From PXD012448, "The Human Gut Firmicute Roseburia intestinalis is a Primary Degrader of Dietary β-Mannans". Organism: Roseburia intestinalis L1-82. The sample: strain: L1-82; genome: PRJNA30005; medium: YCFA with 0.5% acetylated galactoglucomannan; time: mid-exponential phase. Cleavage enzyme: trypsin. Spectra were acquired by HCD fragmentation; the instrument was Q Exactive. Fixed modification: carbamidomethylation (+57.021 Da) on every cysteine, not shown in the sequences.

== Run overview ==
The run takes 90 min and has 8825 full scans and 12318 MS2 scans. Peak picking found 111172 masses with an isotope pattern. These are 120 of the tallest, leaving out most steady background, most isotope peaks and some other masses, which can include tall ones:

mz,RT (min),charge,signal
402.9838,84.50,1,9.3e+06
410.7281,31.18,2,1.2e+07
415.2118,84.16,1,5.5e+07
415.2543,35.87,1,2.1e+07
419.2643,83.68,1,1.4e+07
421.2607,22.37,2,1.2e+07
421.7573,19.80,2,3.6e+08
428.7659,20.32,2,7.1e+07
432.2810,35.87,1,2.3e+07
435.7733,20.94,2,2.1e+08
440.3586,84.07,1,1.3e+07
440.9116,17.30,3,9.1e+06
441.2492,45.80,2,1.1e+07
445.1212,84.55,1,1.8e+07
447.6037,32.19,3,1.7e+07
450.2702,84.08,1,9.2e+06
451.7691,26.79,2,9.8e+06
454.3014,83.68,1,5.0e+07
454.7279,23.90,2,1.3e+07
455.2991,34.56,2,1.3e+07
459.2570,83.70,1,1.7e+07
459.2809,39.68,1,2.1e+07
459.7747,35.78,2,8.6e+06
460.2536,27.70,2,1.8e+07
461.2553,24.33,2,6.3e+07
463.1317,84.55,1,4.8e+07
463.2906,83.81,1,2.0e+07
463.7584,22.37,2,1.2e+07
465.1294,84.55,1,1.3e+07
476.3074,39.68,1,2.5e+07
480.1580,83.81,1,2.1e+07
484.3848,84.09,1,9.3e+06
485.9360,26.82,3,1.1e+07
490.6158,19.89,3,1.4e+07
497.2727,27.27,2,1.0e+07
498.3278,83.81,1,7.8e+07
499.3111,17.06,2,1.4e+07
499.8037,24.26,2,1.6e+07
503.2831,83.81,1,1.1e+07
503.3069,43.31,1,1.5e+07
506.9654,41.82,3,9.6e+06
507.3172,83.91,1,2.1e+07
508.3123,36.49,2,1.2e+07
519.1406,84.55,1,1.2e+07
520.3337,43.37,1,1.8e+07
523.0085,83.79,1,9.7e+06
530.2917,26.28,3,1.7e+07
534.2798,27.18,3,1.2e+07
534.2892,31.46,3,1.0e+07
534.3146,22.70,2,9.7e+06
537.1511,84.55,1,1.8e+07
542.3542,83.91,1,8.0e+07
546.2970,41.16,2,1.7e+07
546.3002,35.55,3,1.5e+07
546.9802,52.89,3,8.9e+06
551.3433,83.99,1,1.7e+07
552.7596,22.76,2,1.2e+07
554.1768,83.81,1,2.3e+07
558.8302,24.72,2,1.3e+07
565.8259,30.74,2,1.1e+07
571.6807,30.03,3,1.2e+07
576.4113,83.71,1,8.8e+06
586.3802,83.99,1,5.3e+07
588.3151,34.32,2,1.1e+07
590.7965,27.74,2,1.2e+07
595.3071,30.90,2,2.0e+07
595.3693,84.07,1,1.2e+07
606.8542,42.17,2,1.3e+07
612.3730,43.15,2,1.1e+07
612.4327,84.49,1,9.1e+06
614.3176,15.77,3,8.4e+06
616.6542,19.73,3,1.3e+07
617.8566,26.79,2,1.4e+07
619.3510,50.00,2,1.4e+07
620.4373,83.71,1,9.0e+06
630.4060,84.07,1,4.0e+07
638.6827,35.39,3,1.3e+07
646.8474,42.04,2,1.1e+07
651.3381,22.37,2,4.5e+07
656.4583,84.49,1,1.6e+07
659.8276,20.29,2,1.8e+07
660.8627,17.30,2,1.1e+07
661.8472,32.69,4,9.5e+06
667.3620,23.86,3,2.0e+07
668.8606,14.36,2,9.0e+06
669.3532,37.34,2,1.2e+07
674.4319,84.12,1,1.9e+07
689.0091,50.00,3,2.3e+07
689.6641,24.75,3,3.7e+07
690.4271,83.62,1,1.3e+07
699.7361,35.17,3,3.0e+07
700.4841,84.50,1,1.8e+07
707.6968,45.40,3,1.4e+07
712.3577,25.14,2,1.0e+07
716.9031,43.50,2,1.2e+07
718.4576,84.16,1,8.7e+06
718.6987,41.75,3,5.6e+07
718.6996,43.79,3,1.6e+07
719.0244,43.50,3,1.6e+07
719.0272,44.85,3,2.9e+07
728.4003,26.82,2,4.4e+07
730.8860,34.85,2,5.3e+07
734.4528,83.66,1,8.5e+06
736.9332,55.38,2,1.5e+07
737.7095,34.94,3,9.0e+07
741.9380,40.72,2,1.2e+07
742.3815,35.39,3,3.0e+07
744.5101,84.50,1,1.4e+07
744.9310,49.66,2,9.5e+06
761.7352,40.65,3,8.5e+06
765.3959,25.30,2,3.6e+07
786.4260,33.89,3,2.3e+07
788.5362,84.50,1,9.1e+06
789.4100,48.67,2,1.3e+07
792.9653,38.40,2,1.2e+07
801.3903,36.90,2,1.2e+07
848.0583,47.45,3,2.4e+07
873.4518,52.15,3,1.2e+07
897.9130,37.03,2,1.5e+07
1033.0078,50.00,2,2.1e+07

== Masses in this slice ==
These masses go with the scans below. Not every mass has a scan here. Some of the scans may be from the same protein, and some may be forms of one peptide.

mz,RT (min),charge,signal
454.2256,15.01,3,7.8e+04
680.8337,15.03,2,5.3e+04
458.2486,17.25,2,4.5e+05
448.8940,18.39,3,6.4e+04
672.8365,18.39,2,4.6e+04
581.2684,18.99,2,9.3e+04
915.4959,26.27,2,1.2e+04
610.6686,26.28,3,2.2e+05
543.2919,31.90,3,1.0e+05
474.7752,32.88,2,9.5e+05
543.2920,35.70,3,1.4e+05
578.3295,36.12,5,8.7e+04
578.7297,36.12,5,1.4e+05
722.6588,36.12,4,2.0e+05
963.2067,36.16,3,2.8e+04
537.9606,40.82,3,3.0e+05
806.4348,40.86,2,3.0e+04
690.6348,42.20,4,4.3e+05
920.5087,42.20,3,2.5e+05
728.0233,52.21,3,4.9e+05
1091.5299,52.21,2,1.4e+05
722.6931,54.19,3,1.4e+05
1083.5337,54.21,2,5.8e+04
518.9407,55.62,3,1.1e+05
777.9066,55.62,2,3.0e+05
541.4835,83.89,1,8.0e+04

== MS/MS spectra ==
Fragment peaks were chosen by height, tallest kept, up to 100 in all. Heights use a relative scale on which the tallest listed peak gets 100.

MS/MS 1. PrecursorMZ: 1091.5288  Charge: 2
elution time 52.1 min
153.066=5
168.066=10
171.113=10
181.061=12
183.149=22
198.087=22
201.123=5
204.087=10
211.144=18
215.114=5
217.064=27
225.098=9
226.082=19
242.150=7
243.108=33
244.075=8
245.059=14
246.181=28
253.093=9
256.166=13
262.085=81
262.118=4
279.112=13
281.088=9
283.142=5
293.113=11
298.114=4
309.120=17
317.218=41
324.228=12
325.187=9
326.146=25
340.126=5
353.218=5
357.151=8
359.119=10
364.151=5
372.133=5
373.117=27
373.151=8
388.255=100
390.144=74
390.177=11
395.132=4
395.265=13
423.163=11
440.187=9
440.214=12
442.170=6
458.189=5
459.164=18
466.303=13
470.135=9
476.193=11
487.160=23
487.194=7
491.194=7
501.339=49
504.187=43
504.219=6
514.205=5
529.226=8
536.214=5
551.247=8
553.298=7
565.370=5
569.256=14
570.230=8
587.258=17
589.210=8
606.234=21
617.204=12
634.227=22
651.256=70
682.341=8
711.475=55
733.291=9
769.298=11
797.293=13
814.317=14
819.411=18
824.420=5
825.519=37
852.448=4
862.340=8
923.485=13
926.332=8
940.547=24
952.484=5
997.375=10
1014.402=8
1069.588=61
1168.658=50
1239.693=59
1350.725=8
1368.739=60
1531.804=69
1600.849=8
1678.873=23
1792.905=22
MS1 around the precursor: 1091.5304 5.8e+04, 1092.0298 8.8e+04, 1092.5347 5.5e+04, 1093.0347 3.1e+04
Annotation:
246.181	y_2
317.218	y_3
388.255	y_4
501.339	y_5
711.475	y_7
825.519	y_8
940.547	y_9
1069.588	y_10
1168.658	y_11
1239.693	y_12
1368.739	y_13
1531.804	y_14
1678.873	y_15
1792.905	y_16
262.085	b_2
390.144	b_3
504.187	b_4
651.256	b_5
814.317	b_6
1014.402	b_8
1350.725	y_13-H2O
952.484	y_17-NH3++
198.087	b_2-CH4SO
244.075	b_2-H2O
245.059	b_2-NH3
326.146	b_3-CH4SO
372.133	b_3-H2O
373.117	b_3-NH3
440.187	b_4-CH4SO
487.160	b_4-NH3
587.258	b_5-CH4SO
634.227	b_5-NH3
797.293	b_6-NH3
926.332	b_7-NH3
997.375	b_8-NH3
476.193	a_4
171.113	int(AV)
183.149	int(PI-CO)
211.144	int(PI)
215.114	int(NQ-CO)
242.150	int(AAV)
243.108	int(NQ)
256.166	int(IAA)
262.118	int(NF)
293.113	int(YE)
324.228	int(PII)
325.187	int(NPI)
357.151	int(NQN)
359.119	int(EDN)
364.151	int(YEA)
390.177	int(QNF)
395.265	int(PIIA)
440.214	int(DNPI)
458.189	int(VEDN)
466.303	int(PIIAA)
504.219	int(NQNF)
565.370	int(PIIAAV)
Leading candidate: M(ox)NQNFYEAVEDNPIIAAVK - 0.99

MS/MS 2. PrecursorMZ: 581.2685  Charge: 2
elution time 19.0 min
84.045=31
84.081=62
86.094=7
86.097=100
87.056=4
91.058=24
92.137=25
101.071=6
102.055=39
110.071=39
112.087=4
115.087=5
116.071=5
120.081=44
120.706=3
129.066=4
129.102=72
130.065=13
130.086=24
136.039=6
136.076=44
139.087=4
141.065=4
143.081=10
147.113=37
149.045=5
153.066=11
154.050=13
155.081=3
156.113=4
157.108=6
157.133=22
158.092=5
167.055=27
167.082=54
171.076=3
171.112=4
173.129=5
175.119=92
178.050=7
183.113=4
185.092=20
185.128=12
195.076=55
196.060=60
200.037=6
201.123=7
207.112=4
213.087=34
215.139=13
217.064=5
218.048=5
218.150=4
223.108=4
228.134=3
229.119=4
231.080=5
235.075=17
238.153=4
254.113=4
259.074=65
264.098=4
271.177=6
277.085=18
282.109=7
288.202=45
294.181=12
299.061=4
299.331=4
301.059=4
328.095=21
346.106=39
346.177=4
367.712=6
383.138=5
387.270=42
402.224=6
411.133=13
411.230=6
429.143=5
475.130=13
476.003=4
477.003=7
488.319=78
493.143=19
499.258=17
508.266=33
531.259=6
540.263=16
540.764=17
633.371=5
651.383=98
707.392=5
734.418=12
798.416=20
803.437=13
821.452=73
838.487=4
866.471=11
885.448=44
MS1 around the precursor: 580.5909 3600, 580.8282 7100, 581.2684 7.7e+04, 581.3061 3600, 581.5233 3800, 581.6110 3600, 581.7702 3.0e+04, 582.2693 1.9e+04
Annotation:
175.119	y_1
288.202	y_2
387.270	y_3
488.319	y_4
651.383	y_5
798.416	y_6
885.448	y_7
277.085	b_2
157.108	y_1-H2O
158.092	y_1-NH3
271.177	y_2-NH3
633.371	y_5-H2O
734.418	y_6-CH4SO
821.452	y_7-CH4SO
213.087	b_2-CH4SO
259.074	b_2-H2O
346.106	b_3-H2O
493.143	b_4-H2O
102.055	a_1
84.045	imm E-H2O
86.097	imm L/I
112.087	imm R-NH3
136.076	imm Y
Leading candidate: EM(ox)SM(ox)YTVLR - 0.99

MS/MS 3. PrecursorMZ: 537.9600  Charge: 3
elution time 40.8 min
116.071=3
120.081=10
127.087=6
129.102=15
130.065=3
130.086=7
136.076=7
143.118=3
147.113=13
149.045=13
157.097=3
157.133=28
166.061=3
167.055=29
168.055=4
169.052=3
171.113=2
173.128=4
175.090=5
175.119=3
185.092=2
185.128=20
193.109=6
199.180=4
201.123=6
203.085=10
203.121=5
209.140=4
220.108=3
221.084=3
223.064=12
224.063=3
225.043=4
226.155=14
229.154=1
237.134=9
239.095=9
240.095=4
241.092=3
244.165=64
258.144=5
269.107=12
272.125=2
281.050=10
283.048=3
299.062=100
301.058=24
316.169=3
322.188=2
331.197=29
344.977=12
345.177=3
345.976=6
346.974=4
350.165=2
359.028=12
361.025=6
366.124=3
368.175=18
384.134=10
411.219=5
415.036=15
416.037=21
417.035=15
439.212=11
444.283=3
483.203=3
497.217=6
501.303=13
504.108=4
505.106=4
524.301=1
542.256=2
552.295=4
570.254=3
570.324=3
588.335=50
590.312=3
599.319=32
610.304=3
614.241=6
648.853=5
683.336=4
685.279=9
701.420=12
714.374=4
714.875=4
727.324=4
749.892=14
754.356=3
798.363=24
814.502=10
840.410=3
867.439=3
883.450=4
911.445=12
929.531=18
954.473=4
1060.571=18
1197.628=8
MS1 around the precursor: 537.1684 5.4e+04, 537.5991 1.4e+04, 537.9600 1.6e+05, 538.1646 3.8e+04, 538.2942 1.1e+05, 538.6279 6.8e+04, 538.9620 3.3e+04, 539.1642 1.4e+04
Annotation:
147.113	y_1
244.165	y_2
331.197	y_3
444.283	y_4
501.303	y_5
588.335	y_6
701.420	y_7
814.502	y_8
929.531	y_9
1060.571	y_10
1197.628	y_11
599.319	y_11++
648.853	y_12++
714.374	y_13++
749.892	y_14++
185.128	b_2
316.169	b_3
552.295	b_5
683.336	b_6
798.363	b_7
911.445	b_8
129.102	y_1-H2O
130.086	y_1-NH3
226.155	y_2-H2O
157.097	y_3-H2O++
570.324	y_6-H2O
590.312	y_11-H2O++
157.133	a_2
524.301	a_5
883.450	a_8
143.118	int(GL-CO)
171.113	int(GL)
173.128	int(IS-CO)
175.090	int(AM-CO)
185.092	int(SP)
201.123	int(IS)
203.085	int(AM)
209.140	int(VH-CO)
237.134	int(VH)
258.144	int(ISG)
269.107	int(HM)
345.177	int(SGLS)
368.175	int(MVH)
384.134	int(HMD)
439.212	int(AMVH)
483.203	int(VHMD)
497.217	int(HMDL)
714.875	y_13++ iso1
Leading candidate: IAMVHMDLISGLSPK - 0.99

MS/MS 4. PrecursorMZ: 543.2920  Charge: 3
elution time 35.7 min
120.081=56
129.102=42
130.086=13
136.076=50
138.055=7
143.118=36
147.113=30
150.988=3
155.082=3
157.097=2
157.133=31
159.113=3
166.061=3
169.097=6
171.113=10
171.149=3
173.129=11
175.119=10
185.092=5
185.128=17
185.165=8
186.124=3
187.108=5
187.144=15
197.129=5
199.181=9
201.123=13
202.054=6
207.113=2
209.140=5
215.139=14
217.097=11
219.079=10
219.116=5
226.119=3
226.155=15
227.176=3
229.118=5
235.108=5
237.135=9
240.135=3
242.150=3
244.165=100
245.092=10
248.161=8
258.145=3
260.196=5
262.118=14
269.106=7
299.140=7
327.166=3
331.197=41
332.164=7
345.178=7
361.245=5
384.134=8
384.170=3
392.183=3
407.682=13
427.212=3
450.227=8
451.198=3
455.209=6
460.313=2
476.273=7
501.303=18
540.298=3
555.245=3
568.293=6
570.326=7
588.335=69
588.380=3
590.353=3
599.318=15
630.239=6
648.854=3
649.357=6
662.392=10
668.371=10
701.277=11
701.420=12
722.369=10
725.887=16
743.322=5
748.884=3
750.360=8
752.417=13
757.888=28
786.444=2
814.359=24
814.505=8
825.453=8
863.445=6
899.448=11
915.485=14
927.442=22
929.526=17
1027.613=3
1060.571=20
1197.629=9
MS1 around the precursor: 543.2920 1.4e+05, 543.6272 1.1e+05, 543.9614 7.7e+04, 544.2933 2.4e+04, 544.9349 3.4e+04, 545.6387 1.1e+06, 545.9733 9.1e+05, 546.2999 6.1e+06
Against scan 3, the neutral mass is about 16.00 Da heavier. The peaks in common include scan 3's y_6, y_7, y_8, y_9, y_10, y_11, y_11++ and y_12++. Shifted by that mass, divided by the ion's charge: that scan's b_3 to 332.164, b_5 to 568.293, b_7 to 814.359, b_8 to 927.442, y_13++ to 722.369.
Annotation:
147.113	y_1
244.165	y_2
331.197	y_3
501.303	y_5
588.335	y_6
701.420	y_7
814.505	y_8
929.526	y_9
1060.571	y_10
1197.629	y_11
599.318	y_11++
648.854	y_12++
722.369	y_13++
757.888	y_14++
185.128	b_2
332.164	b_3
568.293	b_5
814.359	b_7
407.682	b_7++
927.442	b_8
129.102	y_1-H2O
130.086	y_1-NH3
226.155	y_2-H2O
157.097	y_3-H2O++
242.150	y_5-H2O++
570.326	y_6-H2O
725.887	y_14-CH4SO++
748.884	y_14-H2O++
750.360	b_7-CH4SO
863.445	b_8-CH4SO
157.133	a_2
540.298	a_5
899.448	a_8
143.118	int(GL-CO)
171.113	int(GL)
173.129	int(IS-CO)
185.092	int(SP)
199.181	int(LI-CO)
201.123	int(IS)
209.140	int(VH-CO)
219.079	int(AM(ox))
227.176	int(LI)
229.118	int(DL)
237.135	int(VH)
240.135	int(ISG-H2O)
258.145	int(ISG)
269.106	int(HM)
345.178	int(SGLS)
384.134	int(HMD)
384.170	int(M(ox)VH)
455.209	int(AM(ox)VH)
Leading candidate: IAM(ox)VHMDLISGLSPK - 0.99

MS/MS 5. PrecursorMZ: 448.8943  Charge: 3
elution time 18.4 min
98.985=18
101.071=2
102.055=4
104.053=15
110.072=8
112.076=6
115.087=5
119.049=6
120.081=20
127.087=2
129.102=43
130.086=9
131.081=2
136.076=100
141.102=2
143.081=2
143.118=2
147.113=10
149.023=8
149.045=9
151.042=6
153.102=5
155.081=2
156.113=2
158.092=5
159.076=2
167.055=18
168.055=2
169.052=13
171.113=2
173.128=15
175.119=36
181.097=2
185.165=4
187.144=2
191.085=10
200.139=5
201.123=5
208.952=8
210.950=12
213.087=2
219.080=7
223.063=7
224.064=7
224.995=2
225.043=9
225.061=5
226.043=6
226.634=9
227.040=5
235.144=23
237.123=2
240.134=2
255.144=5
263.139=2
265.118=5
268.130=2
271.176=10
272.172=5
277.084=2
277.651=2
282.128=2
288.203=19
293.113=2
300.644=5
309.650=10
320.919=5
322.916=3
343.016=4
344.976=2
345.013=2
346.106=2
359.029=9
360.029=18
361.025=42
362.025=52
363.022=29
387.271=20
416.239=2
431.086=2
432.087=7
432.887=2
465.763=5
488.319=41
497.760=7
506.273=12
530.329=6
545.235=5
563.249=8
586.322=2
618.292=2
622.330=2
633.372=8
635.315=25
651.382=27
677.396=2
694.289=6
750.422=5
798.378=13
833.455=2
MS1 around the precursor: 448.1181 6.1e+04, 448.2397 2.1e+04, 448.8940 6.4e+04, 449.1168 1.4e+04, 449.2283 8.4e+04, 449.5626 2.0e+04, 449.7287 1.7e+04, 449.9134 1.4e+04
Relative to scan 2, this peptide measures about 183.14 Da heavier. Shared peaks include that scan's y_1, y_2, y_3, y_4 and y_5.
Annotation:
175.119	y_1
288.203	y_2
387.271	y_3
488.319	y_4
651.382	y_5
200.139	b_2
563.249	b_5
282.128	b_5++
694.289	b_6
158.092	y_1-NH3
271.176	y_2-NH3
633.372	y_5-H2O
545.235	b_5-H2O
102.055	imm E
104.053	imm M
136.076	imm Y
Leading candidate: AKEM(ox)SMYTVLR - 0.98

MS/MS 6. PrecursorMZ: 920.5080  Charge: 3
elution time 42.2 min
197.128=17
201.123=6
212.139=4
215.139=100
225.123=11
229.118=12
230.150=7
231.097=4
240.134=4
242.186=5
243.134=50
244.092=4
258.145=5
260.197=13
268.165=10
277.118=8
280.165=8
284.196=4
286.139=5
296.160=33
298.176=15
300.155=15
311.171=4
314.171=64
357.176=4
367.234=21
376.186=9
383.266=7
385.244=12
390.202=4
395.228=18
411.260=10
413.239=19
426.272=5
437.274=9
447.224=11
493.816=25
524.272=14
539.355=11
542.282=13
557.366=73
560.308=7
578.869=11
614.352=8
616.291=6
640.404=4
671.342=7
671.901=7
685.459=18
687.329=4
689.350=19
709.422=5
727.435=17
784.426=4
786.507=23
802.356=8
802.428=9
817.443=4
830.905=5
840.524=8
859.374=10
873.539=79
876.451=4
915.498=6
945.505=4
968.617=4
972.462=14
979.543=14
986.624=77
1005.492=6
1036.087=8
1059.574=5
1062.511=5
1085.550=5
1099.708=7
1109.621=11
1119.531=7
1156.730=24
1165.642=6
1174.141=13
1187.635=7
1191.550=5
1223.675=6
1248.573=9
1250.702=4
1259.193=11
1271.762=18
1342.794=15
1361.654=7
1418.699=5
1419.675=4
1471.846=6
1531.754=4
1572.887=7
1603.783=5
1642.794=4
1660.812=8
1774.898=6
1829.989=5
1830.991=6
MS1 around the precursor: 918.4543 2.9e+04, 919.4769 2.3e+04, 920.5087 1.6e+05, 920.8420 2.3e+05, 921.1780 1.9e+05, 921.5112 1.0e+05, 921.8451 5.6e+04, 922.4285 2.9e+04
Annotation:
260.197	y_2
557.366	y_5
685.459	y_6
786.507	y_7
873.539	y_8
437.274	y_8++
986.624	y_9
493.816	y_9++
1099.708	y_10
1156.730	y_11
578.869	y_11++
1271.762	y_12
1342.794	y_13
671.901	y_13++
1471.846	y_14
1572.887	y_15
1829.989	y_17
915.498	y_17++
979.543	y_18++
1036.087	y_19++
1109.621	y_20++
1174.141	y_21++
1223.675	y_22++
1259.193	y_23++
243.134	b_2
314.171	b_3
413.239	b_4
542.282	b_5
689.350	b_6
802.428	b_7
1059.574	b_9
1187.635	b_10
1603.783	b_14
1660.812	b_15
830.905	b_15++
242.186	y_2-H2O
539.355	y_5-H2O
385.244	y_7-NH3++
968.617	y_9-H2O
225.123	b_2-H2O
296.160	b_3-H2O
395.228	b_4-H2O
524.272	b_5-H2O
671.342	b_6-H2O
784.426	b_7-H2O
1642.794	b_15-H2O
215.139	a_2
201.123	int(IS)
212.139	int(TK-H2O)
229.118	int(VE)
230.150	int(TK)
231.097	int(TE)
240.134	int(KE-H2O)
244.092	int(ADG)
258.145	int(KE)
277.118	int(EF)
280.165	int(PSL-H2O)
284.196	int(IAV)
286.139	int(DGI)
298.176	int(PSL)
300.155	int(AVE)
357.176	int(ADGI)
376.186	int(VEF)
390.202	int(EFI)
411.260	int(PSLI)
426.272	int(KPSL)
447.224	int(AVEF)
1830.991	y_17 iso1
Leading candidate: EIAVEFIKEQTEADGIISTKPSLIK - 0.99

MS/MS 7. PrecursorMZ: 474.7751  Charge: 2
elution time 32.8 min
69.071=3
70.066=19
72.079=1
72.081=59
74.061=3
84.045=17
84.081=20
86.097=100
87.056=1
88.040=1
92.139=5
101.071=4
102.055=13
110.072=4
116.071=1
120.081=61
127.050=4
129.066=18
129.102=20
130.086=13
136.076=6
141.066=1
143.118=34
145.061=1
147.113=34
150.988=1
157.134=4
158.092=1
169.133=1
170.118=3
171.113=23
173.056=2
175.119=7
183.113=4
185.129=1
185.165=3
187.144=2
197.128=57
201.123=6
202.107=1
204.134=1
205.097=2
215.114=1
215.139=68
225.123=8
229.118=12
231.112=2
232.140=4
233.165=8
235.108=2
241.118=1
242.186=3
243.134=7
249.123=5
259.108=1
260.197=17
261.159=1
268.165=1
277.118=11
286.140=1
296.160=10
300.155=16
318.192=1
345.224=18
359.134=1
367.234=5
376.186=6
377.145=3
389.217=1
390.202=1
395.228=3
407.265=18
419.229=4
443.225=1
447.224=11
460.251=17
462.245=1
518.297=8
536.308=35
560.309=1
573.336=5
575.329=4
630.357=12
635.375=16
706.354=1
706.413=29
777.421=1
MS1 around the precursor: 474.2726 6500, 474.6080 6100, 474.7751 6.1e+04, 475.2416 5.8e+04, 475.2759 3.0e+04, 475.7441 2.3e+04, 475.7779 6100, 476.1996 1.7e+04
Against scan 6, the neutral mass is about 1810.97 Da lighter. The peaks in common include scan 6's b_2 and y_2. Shifted by that mass, divided by the ion's charge: that scan's y_22++ to 318.192 (y_5++ here).
Annotation:
147.113	y_1
260.197	y_2
407.265	y_3
536.308	y_4
635.375	y_5
318.192	y_5++
706.413	y_6
243.134	b_2
129.102	y_1-H2O
130.086	y_1-NH3
242.186	y_2-H2O
518.297	y_4-H2O
225.123	b_2-H2O
296.160	b_3-H2O
395.228	b_4-H2O
102.055	a_1
215.139	a_2
143.118	int(AV-CO)
157.134	int(IA-CO)
171.113	int(AV)
185.129	int(IA)
201.123	int(VE-CO)
229.118	int(VE)
233.165	int(FI-CO)
249.123	int(EF-CO)
259.108	int(EF-H2O)
261.159	int(FI)
277.118	int(EF)
300.155	int(AVE)
376.186	int(VEF)
390.202	int(EFI)
447.224	int(AVEF)
72.081	imm V
84.045	imm E-H2O
84.081	imm K-NH3
86.097	imm L/I
120.081	imm F
Leading candidate: EIAVEFIK - 0.99

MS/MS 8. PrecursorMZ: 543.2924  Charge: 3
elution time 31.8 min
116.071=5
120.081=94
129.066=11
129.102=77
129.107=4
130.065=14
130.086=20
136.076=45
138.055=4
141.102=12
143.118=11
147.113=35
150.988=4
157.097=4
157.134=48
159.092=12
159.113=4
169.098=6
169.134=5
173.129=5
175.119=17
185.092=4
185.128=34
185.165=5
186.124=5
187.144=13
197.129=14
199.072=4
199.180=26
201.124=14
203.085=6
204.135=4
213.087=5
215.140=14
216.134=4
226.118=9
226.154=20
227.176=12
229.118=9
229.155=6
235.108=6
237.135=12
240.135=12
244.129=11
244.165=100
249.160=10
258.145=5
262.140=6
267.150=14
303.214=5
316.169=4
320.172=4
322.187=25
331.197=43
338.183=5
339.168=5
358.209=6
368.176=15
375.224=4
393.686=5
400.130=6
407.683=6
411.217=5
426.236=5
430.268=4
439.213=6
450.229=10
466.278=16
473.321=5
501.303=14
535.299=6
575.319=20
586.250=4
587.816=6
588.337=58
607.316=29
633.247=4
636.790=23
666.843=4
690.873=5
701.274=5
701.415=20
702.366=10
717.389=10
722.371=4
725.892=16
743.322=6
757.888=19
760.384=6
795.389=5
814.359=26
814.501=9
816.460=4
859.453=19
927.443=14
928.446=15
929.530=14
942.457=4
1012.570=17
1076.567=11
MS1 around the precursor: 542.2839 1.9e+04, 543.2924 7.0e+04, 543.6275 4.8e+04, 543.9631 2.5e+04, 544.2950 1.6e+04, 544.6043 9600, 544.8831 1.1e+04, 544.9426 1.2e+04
Same precursor as scan 4, but 4 min earlier. A modification may sit on another residue here, which would move the fragments between the two sites. The peaks in common include scan 4's y_3, y_5, y_6, y_7, y_8, y_9, y_13++ and y_14++.
Annotation:
147.113	y_1
244.165	y_2
331.197	y_3
501.303	y_5
588.337	y_6
701.415	y_7
814.501	y_8
929.530	y_9
1076.567	y_10
607.316	y_11++
722.371	y_13++
757.888	y_14++
185.128	b_2
316.169	b_3
814.359	b_7
407.683	b_7++
927.443	b_8
129.102	y_1-H2O
130.086	y_1-NH3
226.154	y_2-H2O
157.097	y_3-H2O++
1012.570	y_10-CH4SO
575.319	y_11-CH4SO++
725.892	y_14-CH4SO++
157.134	a_2
240.135	int(ISG-H2O)
258.145	int(ISG)
368.176	int(MVH)
400.130	int(HM(ox)D)
439.213	int(AMVH)
928.446	b_8 iso1
Leading candidate: IAMVHM(ox)DLISGLSPK - 0.99

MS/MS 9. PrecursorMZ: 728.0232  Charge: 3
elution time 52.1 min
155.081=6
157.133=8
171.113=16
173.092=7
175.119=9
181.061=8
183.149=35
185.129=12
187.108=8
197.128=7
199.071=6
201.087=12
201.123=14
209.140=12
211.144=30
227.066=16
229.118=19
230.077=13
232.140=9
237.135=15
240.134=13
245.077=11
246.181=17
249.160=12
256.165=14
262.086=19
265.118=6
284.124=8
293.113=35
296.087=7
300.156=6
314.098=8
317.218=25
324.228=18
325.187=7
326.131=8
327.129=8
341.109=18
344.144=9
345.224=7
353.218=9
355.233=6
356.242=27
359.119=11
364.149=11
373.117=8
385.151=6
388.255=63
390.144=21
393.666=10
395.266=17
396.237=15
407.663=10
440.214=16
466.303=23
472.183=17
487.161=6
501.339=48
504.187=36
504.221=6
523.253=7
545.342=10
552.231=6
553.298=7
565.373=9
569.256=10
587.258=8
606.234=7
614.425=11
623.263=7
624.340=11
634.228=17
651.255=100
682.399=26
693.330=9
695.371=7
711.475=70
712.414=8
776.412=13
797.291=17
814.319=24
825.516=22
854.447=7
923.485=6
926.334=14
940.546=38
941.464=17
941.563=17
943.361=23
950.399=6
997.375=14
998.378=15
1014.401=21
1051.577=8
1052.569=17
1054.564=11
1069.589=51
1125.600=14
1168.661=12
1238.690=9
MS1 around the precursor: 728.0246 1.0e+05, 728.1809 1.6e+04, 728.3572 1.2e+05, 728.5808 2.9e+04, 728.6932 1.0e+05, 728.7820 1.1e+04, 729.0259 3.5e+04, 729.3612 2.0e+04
Same neutral mass as scan 1, at another charge and at about the same time. Shared peaks include that scan's y_3, y_4, y_5, y_7, y_8, y_9, y_10 and y_11.
Annotation:
246.181	y_2
317.218	y_3
388.255	y_4
501.339	y_5
614.425	y_6
711.475	y_7
356.242	y_7++
825.516	y_8
940.546	y_9
1069.589	y_10
1168.661	y_11
262.086	b_2
390.144	b_3
504.187	b_4
651.255	b_5
814.319	b_6
943.361	b_7
1014.401	b_8
1051.577	y_10-H2O
1052.569	y_10-NH3
373.117	b_3-NH3
487.161	b_4-NH3
587.258	b_5-CH4SO
634.228	b_5-NH3
797.291	b_6-NH3
926.334	b_7-NH3
950.399	b_8-CH4SO
997.375	b_8-NH3
623.263	a_5
157.133	int(IA-CO)
171.113	int(AV)
173.092	int(EA-CO)
183.149	int(PI-CO)
185.129	int(IA)
201.087	int(EA)
201.123	int(VE-CO)
211.144	int(PI)
227.066	int(ED-H2O)
229.118	int(VE)
230.077	int(DN)
245.077	int(ED)
256.165	int(IAA)
265.118	int(YE-CO)
293.113	int(YE)
300.156	int(EAV)
324.228	int(PII)
325.187	int(NPI)
327.129	int(DNP)
341.109	int(EDN-H2O)
344.144	int(VED)
355.233	int(IAAV)
359.119	int(EDN)
364.149	int(YEA)
395.266	int(PIIA)
440.214	int(DNPI)
466.303	int(PIIAA)
504.221	int(NQNF)
565.373	int(PIIAAV)
998.378	b_8-NH3 iso1
Leading candidate: M(ox)NQNFYEAVEDNPIIAAVK - 0.99

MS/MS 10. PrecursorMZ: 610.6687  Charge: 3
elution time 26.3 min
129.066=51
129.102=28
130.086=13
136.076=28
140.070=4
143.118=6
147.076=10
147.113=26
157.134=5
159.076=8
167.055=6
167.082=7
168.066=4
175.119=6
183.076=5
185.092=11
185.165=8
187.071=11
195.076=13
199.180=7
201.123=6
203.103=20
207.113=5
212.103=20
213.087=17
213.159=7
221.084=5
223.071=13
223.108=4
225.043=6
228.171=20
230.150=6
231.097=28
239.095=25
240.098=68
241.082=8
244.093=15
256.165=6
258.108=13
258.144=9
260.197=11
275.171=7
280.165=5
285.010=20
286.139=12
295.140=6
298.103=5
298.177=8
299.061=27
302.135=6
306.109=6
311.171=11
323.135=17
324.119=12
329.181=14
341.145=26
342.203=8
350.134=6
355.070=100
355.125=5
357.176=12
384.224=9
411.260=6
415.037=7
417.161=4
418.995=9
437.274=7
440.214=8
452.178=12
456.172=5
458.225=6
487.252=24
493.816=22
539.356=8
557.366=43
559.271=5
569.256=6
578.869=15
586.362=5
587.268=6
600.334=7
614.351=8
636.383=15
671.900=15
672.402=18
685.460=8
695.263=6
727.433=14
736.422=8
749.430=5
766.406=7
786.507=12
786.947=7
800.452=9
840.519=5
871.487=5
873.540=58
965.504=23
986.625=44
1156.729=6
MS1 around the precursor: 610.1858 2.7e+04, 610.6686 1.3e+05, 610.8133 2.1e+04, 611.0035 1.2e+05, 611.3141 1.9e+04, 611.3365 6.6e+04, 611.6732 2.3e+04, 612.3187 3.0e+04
Relative to scan 6, the neutral mass is about 929.52 Da lighter. Shared peaks include scan 6's y_7, y_8, y_8++, y_9, y_9++, y_11, y_11++ and y_13++.
Annotation:
147.113	y_1
260.197	y_2
557.366	y_5
685.460	y_6
786.507	y_7
873.540	y_8
437.274	y_8++
986.625	y_9
493.816	y_9++
1156.729	y_11
578.869	y_11++
636.383	y_12++
671.900	y_13++
736.422	y_14++
786.947	y_15++
258.108	b_2
129.102	y_1-H2O
130.086	y_1-NH3
539.356	y_5-H2O
240.098	b_2-H2O
241.082	b_2-NH3
341.145	b_3-H2O
244.093	int(ADG)
280.165	int(PSL-H2O)
286.139	int(DGI)
298.177	int(PSL)
302.135	int(TEA)
357.176	int(ADGI)
411.260	int(PSLI)
417.161	int(TEAD)
672.402	y_13++ iso1
Leading candidate: EQTEADGIISTKPSLIK - 0.99

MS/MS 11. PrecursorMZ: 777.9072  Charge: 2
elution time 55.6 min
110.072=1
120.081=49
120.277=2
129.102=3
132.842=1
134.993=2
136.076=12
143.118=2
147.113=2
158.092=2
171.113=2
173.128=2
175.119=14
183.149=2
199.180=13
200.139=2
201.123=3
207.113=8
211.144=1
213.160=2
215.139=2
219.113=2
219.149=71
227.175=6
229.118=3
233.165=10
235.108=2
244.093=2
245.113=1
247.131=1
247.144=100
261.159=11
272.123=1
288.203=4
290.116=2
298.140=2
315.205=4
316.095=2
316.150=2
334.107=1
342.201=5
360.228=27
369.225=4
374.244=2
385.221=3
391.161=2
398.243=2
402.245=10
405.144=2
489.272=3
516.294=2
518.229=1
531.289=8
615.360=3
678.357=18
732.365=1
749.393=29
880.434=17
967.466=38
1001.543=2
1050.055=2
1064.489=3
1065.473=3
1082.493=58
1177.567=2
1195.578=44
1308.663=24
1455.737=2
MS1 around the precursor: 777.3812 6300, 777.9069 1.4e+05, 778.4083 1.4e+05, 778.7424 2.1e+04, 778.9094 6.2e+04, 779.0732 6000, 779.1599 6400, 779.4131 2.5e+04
Annotation:
175.119	y_1
288.203	y_2
402.245	y_3
531.289	y_4
678.357	y_5
749.393	y_6
880.434	y_7
967.466	y_8
1082.493	y_9
1195.578	y_10
1308.663	y_11
1455.737	y_12
247.144	b_2
360.228	b_3
158.092	y_1-NH3
385.221	y_3-NH3
732.365	y_6-NH3
1064.489	y_9-H2O
1065.473	y_9-NH3
1177.567	y_10-H2O
219.149	a_2
199.180	int(LL-CO)
201.123	int(LD-CO)
219.113	int(AF)
227.175	int(LL)
229.118	int(LD)
233.165	int(FL-CO)
244.093	int(EN)
261.159	int(FL)
290.116	int(SMA)
298.140	int(LDS-H2O)
316.095	int(DSM-H2O)
316.150	int(LDS)
334.107	int(DSM)
342.201	int(LLD)
374.244	int(FLL)
391.161	int(FEN)
405.144	int(DSMA)
489.272	int(FLLD)
120.081	imm F
Leading candidate: VFLLDSMAFENIR - 0.99

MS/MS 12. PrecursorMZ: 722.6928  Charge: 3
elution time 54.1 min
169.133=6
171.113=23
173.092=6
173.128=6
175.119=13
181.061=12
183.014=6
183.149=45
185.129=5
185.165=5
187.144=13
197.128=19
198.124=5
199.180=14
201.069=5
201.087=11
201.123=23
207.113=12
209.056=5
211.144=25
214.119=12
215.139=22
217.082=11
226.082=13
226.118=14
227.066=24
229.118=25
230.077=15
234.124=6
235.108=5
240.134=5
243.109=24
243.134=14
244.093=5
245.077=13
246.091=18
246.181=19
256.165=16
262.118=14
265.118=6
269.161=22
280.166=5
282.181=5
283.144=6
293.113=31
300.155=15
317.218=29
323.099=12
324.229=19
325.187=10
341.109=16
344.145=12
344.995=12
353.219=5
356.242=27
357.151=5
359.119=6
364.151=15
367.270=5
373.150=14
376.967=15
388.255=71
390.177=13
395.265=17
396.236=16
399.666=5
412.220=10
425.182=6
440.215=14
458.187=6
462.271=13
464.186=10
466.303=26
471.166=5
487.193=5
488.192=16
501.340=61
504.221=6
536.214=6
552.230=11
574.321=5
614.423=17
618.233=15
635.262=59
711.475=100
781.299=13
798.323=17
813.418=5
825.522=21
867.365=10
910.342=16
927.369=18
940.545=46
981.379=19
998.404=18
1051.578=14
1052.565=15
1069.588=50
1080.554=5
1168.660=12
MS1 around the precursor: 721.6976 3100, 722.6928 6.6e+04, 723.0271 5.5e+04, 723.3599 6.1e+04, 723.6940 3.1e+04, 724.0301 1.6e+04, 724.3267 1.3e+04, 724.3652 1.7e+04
Against scan 1, this peptide measures about 15.99 Da lighter. Shared peaks include scan 1's y_3, y_4, y_5, y_7, y_8, y_9, y_10 and y_11. Shifted by that mass: that scan's b_4 to 488.192, b_5 to 635.262, b_6 to 798.323, b_8 to 998.404.
Annotation:
246.181	y_2
317.218	y_3
388.255	y_4
501.340	y_5
614.423	y_6
711.475	y_7
356.242	y_7++
825.522	y_8
940.545	y_9
1069.588	y_10
1168.660	y_11
246.091	b_2
488.192	b_4
635.262	b_5
798.323	b_6
927.369	b_7
998.404	b_8
1051.578	y_10-H2O
1052.565	y_10-NH3
471.166	b_4-NH3
618.233	b_5-NH3
781.299	b_6-NH3
910.342	b_7-NH3
981.379	b_8-NH3
171.113	int(AV)
173.092	int(EA-CO)
183.149	int(PI-CO)
185.129	int(IA)
201.087	int(EA)
201.123	int(VE-CO)
211.144	int(PI)
217.082	int(ED-CO)
227.066	int(ED-H2O)
229.118	int(VE)
230.077	int(DN)
234.124	int(NF-CO)
243.109	int(NQ)
245.077	int(ED)
256.165	int(IAA)
262.118	int(NF)
265.118	int(YE-CO)
293.113	int(YE)
300.155	int(EAV)
324.229	int(PII)
325.187	int(NPI)
341.109	int(EDN-H2O)
344.145	int(VED)
357.151	int(NQN)
359.119	int(EDN)
364.151	int(YEA)
390.177	int(QNF)
395.265	int(PIIA)
425.182	int(NFY)
440.215	int(DNPI)
458.187	int(VEDN)
466.303	int(PIIAA)
504.221	int(NQNF)
Leading candidate: MNQNFYEAVEDNPIIAAVK - 0.99

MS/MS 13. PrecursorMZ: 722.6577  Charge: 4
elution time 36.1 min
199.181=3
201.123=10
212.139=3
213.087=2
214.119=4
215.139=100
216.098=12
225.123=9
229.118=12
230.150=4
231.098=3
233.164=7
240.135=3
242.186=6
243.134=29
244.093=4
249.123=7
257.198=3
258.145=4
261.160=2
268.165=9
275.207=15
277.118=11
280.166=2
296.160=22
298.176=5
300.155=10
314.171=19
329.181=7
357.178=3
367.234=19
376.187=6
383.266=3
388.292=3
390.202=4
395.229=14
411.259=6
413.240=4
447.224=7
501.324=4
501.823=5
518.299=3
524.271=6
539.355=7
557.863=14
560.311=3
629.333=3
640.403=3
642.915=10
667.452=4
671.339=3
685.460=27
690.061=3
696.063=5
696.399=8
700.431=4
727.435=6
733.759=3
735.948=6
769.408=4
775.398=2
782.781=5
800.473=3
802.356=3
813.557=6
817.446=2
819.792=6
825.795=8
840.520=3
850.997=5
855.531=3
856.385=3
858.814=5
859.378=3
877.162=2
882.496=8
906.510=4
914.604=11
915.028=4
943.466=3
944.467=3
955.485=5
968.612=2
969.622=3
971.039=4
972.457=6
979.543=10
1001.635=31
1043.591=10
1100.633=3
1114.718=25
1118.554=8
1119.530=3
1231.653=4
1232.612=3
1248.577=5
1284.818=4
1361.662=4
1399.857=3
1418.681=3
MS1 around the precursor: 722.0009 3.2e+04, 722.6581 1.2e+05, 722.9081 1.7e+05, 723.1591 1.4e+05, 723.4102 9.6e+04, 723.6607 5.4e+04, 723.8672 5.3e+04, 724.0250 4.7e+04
Against scan 6, this peptide measures about 128.10 Da heavier. Recurring here: scan 6's b_2, b_3 and b_4. Moved by the same mass: that scan's y_2 to 388.292 (y_3 here), y_5 to 685.460 (y_6 here), y_6 to 813.557 (y_7 here), y_7 to 914.604 (y_8 here), y_8 to 1001.635 (y_9 here).
Annotation:
275.207	y_2
388.292	y_3
685.460	y_6
813.557	y_7
914.604	y_8
1001.635	y_9
501.324	y_9++
1114.718	y_10
557.863	y_10++
1284.818	y_12
642.915	y_12++
1399.857	y_13
700.431	y_13++
735.948	y_14++
800.473	y_15++
850.997	y_16++
915.028	y_17++
979.543	y_18++
1043.591	y_19++
696.063	y_19+++
733.759	y_20+++
782.781	y_21+++
825.795	y_22+++
858.814	y_23+++
882.496	y_24+++
243.134	b_2
314.171	b_3
413.240	b_4
257.198	y_2-H2O
667.452	y_6-H2O
727.435	y_14-NH3++
906.510	y_17-NH3++
971.039	y_18-NH3++
225.123	b_2-H2O
296.160	b_3-H2O
395.229	b_4-H2O
524.271	b_5-H2O
671.339	b_6-H2O
215.139	a_2
201.123	int(IS)
212.139	int(TK-H2O)
213.087	int(TE-H2O)
229.118	int(VE)
230.150	int(TK)
231.098	int(TE)
233.164	int(FI-CO)
240.135	int(KE-H2O)
242.186	int(IK)
244.093	int(ADG)
249.123	int(EF-CO)
258.145	int(KE)
261.160	int(FI)
277.118	int(EF)
280.166	int(PSL-H2O)
298.176	int(PSL)
300.155	int(AVE)
357.178	int(ADGI)
376.187	int(VEF)
390.202	int(EFI)
411.259	int(PSLI)
447.224	int(AVEF)
518.299	int(EFIK)
539.355	int(PSLIK)
501.823	y_9++ iso1
696.399	y_19+++ iso1
Leading candidate: EIAVEFIKEQTEADGIISTKPSLIKK - 0.99

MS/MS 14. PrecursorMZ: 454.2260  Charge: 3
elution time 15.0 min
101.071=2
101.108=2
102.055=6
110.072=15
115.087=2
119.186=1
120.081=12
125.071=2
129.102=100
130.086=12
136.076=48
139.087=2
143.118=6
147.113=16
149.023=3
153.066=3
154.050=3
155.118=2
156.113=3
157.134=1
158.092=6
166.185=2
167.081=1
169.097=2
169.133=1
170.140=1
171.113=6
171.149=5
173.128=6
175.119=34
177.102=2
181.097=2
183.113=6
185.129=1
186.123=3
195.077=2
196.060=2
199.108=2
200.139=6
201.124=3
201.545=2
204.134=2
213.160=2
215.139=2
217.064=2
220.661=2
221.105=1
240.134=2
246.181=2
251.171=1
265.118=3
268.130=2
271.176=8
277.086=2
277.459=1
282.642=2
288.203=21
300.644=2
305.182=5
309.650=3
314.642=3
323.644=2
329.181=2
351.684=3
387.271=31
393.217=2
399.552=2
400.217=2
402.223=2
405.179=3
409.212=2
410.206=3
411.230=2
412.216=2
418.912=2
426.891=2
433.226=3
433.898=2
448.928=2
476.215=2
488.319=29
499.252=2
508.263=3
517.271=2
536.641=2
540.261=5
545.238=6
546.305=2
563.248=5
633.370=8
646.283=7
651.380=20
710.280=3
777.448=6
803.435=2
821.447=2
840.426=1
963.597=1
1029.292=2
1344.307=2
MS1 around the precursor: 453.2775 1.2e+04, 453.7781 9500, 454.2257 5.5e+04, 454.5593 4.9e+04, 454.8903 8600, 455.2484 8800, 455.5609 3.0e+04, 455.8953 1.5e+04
Against scan 5, the neutral mass is about 16.00 Da heavier. Shared peaks include that scan's b_2, b_5, y_1, y_2, y_3, y_4 and y_5. Moved by the same mass: that scan's b_6 to 710.280.
Annotation:
175.119	y_1
288.203	y_2
387.271	y_3
488.319	y_4
651.380	y_5
200.139	b_2
329.181	b_3
476.215	b_4
563.248	b_5
710.280	b_6
158.092	y_1-NH3
271.176	y_2-NH3
633.370	y_5-H2O
821.447	y_7-CH4SO
183.113	b_2-NH3
412.216	b_4-CH4SO
499.252	b_5-CH4SO
545.238	b_5-H2O
646.283	b_6-CH4SO
173.128	int(TV-CO)
201.124	int(TV)
213.160	int(VL)
265.118	int(YT)
277.086	int(EM(ox))
405.179	int(KEM(ox))
101.108	imm K
102.055	imm E
136.076	imm Y
Leading candidate: AKEM(ox)SM(ox)YTVLR - 0.98

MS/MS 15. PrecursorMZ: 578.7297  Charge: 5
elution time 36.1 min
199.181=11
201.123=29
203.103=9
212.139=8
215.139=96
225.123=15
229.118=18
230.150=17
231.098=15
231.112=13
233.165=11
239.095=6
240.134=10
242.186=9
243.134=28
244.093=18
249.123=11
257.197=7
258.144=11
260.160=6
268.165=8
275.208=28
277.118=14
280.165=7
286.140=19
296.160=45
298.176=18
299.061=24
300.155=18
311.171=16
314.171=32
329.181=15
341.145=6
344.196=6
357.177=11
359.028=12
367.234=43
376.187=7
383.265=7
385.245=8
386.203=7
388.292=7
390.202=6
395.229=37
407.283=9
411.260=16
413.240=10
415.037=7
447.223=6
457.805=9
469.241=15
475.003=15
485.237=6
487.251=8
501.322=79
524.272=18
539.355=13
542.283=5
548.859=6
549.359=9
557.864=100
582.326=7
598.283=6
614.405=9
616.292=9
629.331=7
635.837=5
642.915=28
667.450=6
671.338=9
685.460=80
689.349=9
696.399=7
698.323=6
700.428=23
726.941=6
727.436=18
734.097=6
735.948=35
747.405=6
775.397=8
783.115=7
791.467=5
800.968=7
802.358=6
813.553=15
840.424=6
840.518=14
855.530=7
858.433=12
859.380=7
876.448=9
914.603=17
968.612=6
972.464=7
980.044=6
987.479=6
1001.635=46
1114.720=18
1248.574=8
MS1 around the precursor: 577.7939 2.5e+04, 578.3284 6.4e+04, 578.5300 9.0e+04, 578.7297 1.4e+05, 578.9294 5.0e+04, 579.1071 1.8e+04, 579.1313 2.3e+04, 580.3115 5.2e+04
Annotation:
275.208	y_2
388.292	y_3
685.460	y_6
813.553	y_7
407.283	y_7++
914.603	y_8
457.805	y_8++
1001.635	y_9
501.322	y_9++
1114.720	y_10
557.864	y_10++
614.405	y_11++
642.915	y_12++
700.428	y_13++
735.948	y_14++
243.134	b_2
314.171	b_3
413.240	b_4
542.283	b_5
689.349	b_6
257.197	y_2-H2O
667.450	y_6-H2O
548.859	y_10-H2O++
726.941	y_14-H2O++
727.436	y_14-NH3++
791.467	y_15-H2O++
225.123	b_2-H2O
296.160	b_3-H2O
395.229	b_4-H2O
524.272	b_5-H2O
671.338	b_6-H2O
635.837	b_11-H2O++
215.139	a_2
385.245	a_4
201.123	int(IS)
203.103	int(TE-CO)
212.139	int(TK-H2O)
229.118	int(VE)
230.150	int(TK)
231.098	int(TE)
240.134	int(KE-H2O)
242.186	int(IK)
244.093	int(ADG)
249.123	int(EF-CO)
258.144	int(KE)
277.118	int(EF)
280.165	int(PSL-H2O)
286.140	int(DGI)
298.176	int(PSL)
300.155	int(AVE)
357.177	int(ADGI)
376.187	int(VEF)
386.203	int(KEQ)
390.202	int(EFI)
411.260	int(PSLI)
447.223	int(AVEF)
487.251	int(KEQT)
539.355	int(PSLIK)
549.359	y_10-H2O++ iso1
Leading candidate: EIAVEFIKEQTEADGIISTKPSLIKK picked at isotope +2 - 0.98

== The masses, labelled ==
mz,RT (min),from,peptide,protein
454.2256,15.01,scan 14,AKEM(ox)SM(ox)YTVLR,glpP
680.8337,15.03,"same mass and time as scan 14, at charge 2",AKEM(ox)SM(ox)YTVLR,glpP
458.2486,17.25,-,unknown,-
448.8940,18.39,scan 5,AKEM(ox)SMYTVLR,glpP
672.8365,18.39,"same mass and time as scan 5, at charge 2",AKEM(ox)SMYTVLR,glpP
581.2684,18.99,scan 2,EM(ox)SM(ox)YTVLR,glpP
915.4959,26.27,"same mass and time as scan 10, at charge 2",EQTEADGIISTKPSLIK,glpP
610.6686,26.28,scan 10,EQTEADGIISTKPSLIK,glpP
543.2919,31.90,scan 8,IAMVHM(ox)DLISGLSPK,glpP
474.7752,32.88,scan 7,EIAVEFIK,glpP
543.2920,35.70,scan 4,IAM(ox)VHMDLISGLSPK,glpP
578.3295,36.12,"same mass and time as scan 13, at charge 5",EIAVEFIKEQTEADGIISTKPSLIKK,glpP
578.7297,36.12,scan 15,EIAVEFIKEQTEADGIISTKPSLIKK picked at isotope +2,glpP
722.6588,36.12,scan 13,EIAVEFIKEQTEADGIISTKPSLIKK,glpP
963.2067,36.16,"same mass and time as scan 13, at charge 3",EIAVEFIKEQTEADGIISTKPSLIKK,glpP
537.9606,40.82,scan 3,IAMVHMDLISGLSPK,glpP
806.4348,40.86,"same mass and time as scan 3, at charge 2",IAMVHMDLISGLSPK,glpP
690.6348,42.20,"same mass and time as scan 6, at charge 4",EIAVEFIKEQTEADGIISTKPSLIK,glpP
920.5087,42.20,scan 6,EIAVEFIKEQTEADGIISTKPSLIK,glpP
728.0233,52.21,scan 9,M(ox)NQNFYEAVEDNPIIAAVK,glpP
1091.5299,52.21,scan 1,M(ox)NQNFYEAVEDNPIIAAVK,glpP
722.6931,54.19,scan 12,MNQNFYEAVEDNPIIAAVK,glpP
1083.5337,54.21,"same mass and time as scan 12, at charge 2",MNQNFYEAVEDNPIIAAVK,glpP
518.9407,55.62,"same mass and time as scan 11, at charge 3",VFLLDSMAFENIR,glpP
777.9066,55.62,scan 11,VFLLDSMAFENIR,glpP
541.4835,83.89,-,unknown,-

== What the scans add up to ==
- Scans 1, 2, 3, 4, 5, 6, 7, 8, 9, 10, 11, 12, 13, 14 and 15: 9 peptides of Glycerol uptake operon antiterminator regulatory protein (glpP, C7GAT0). These scans cover residues 1-19 and 59-123 of its 189 residues.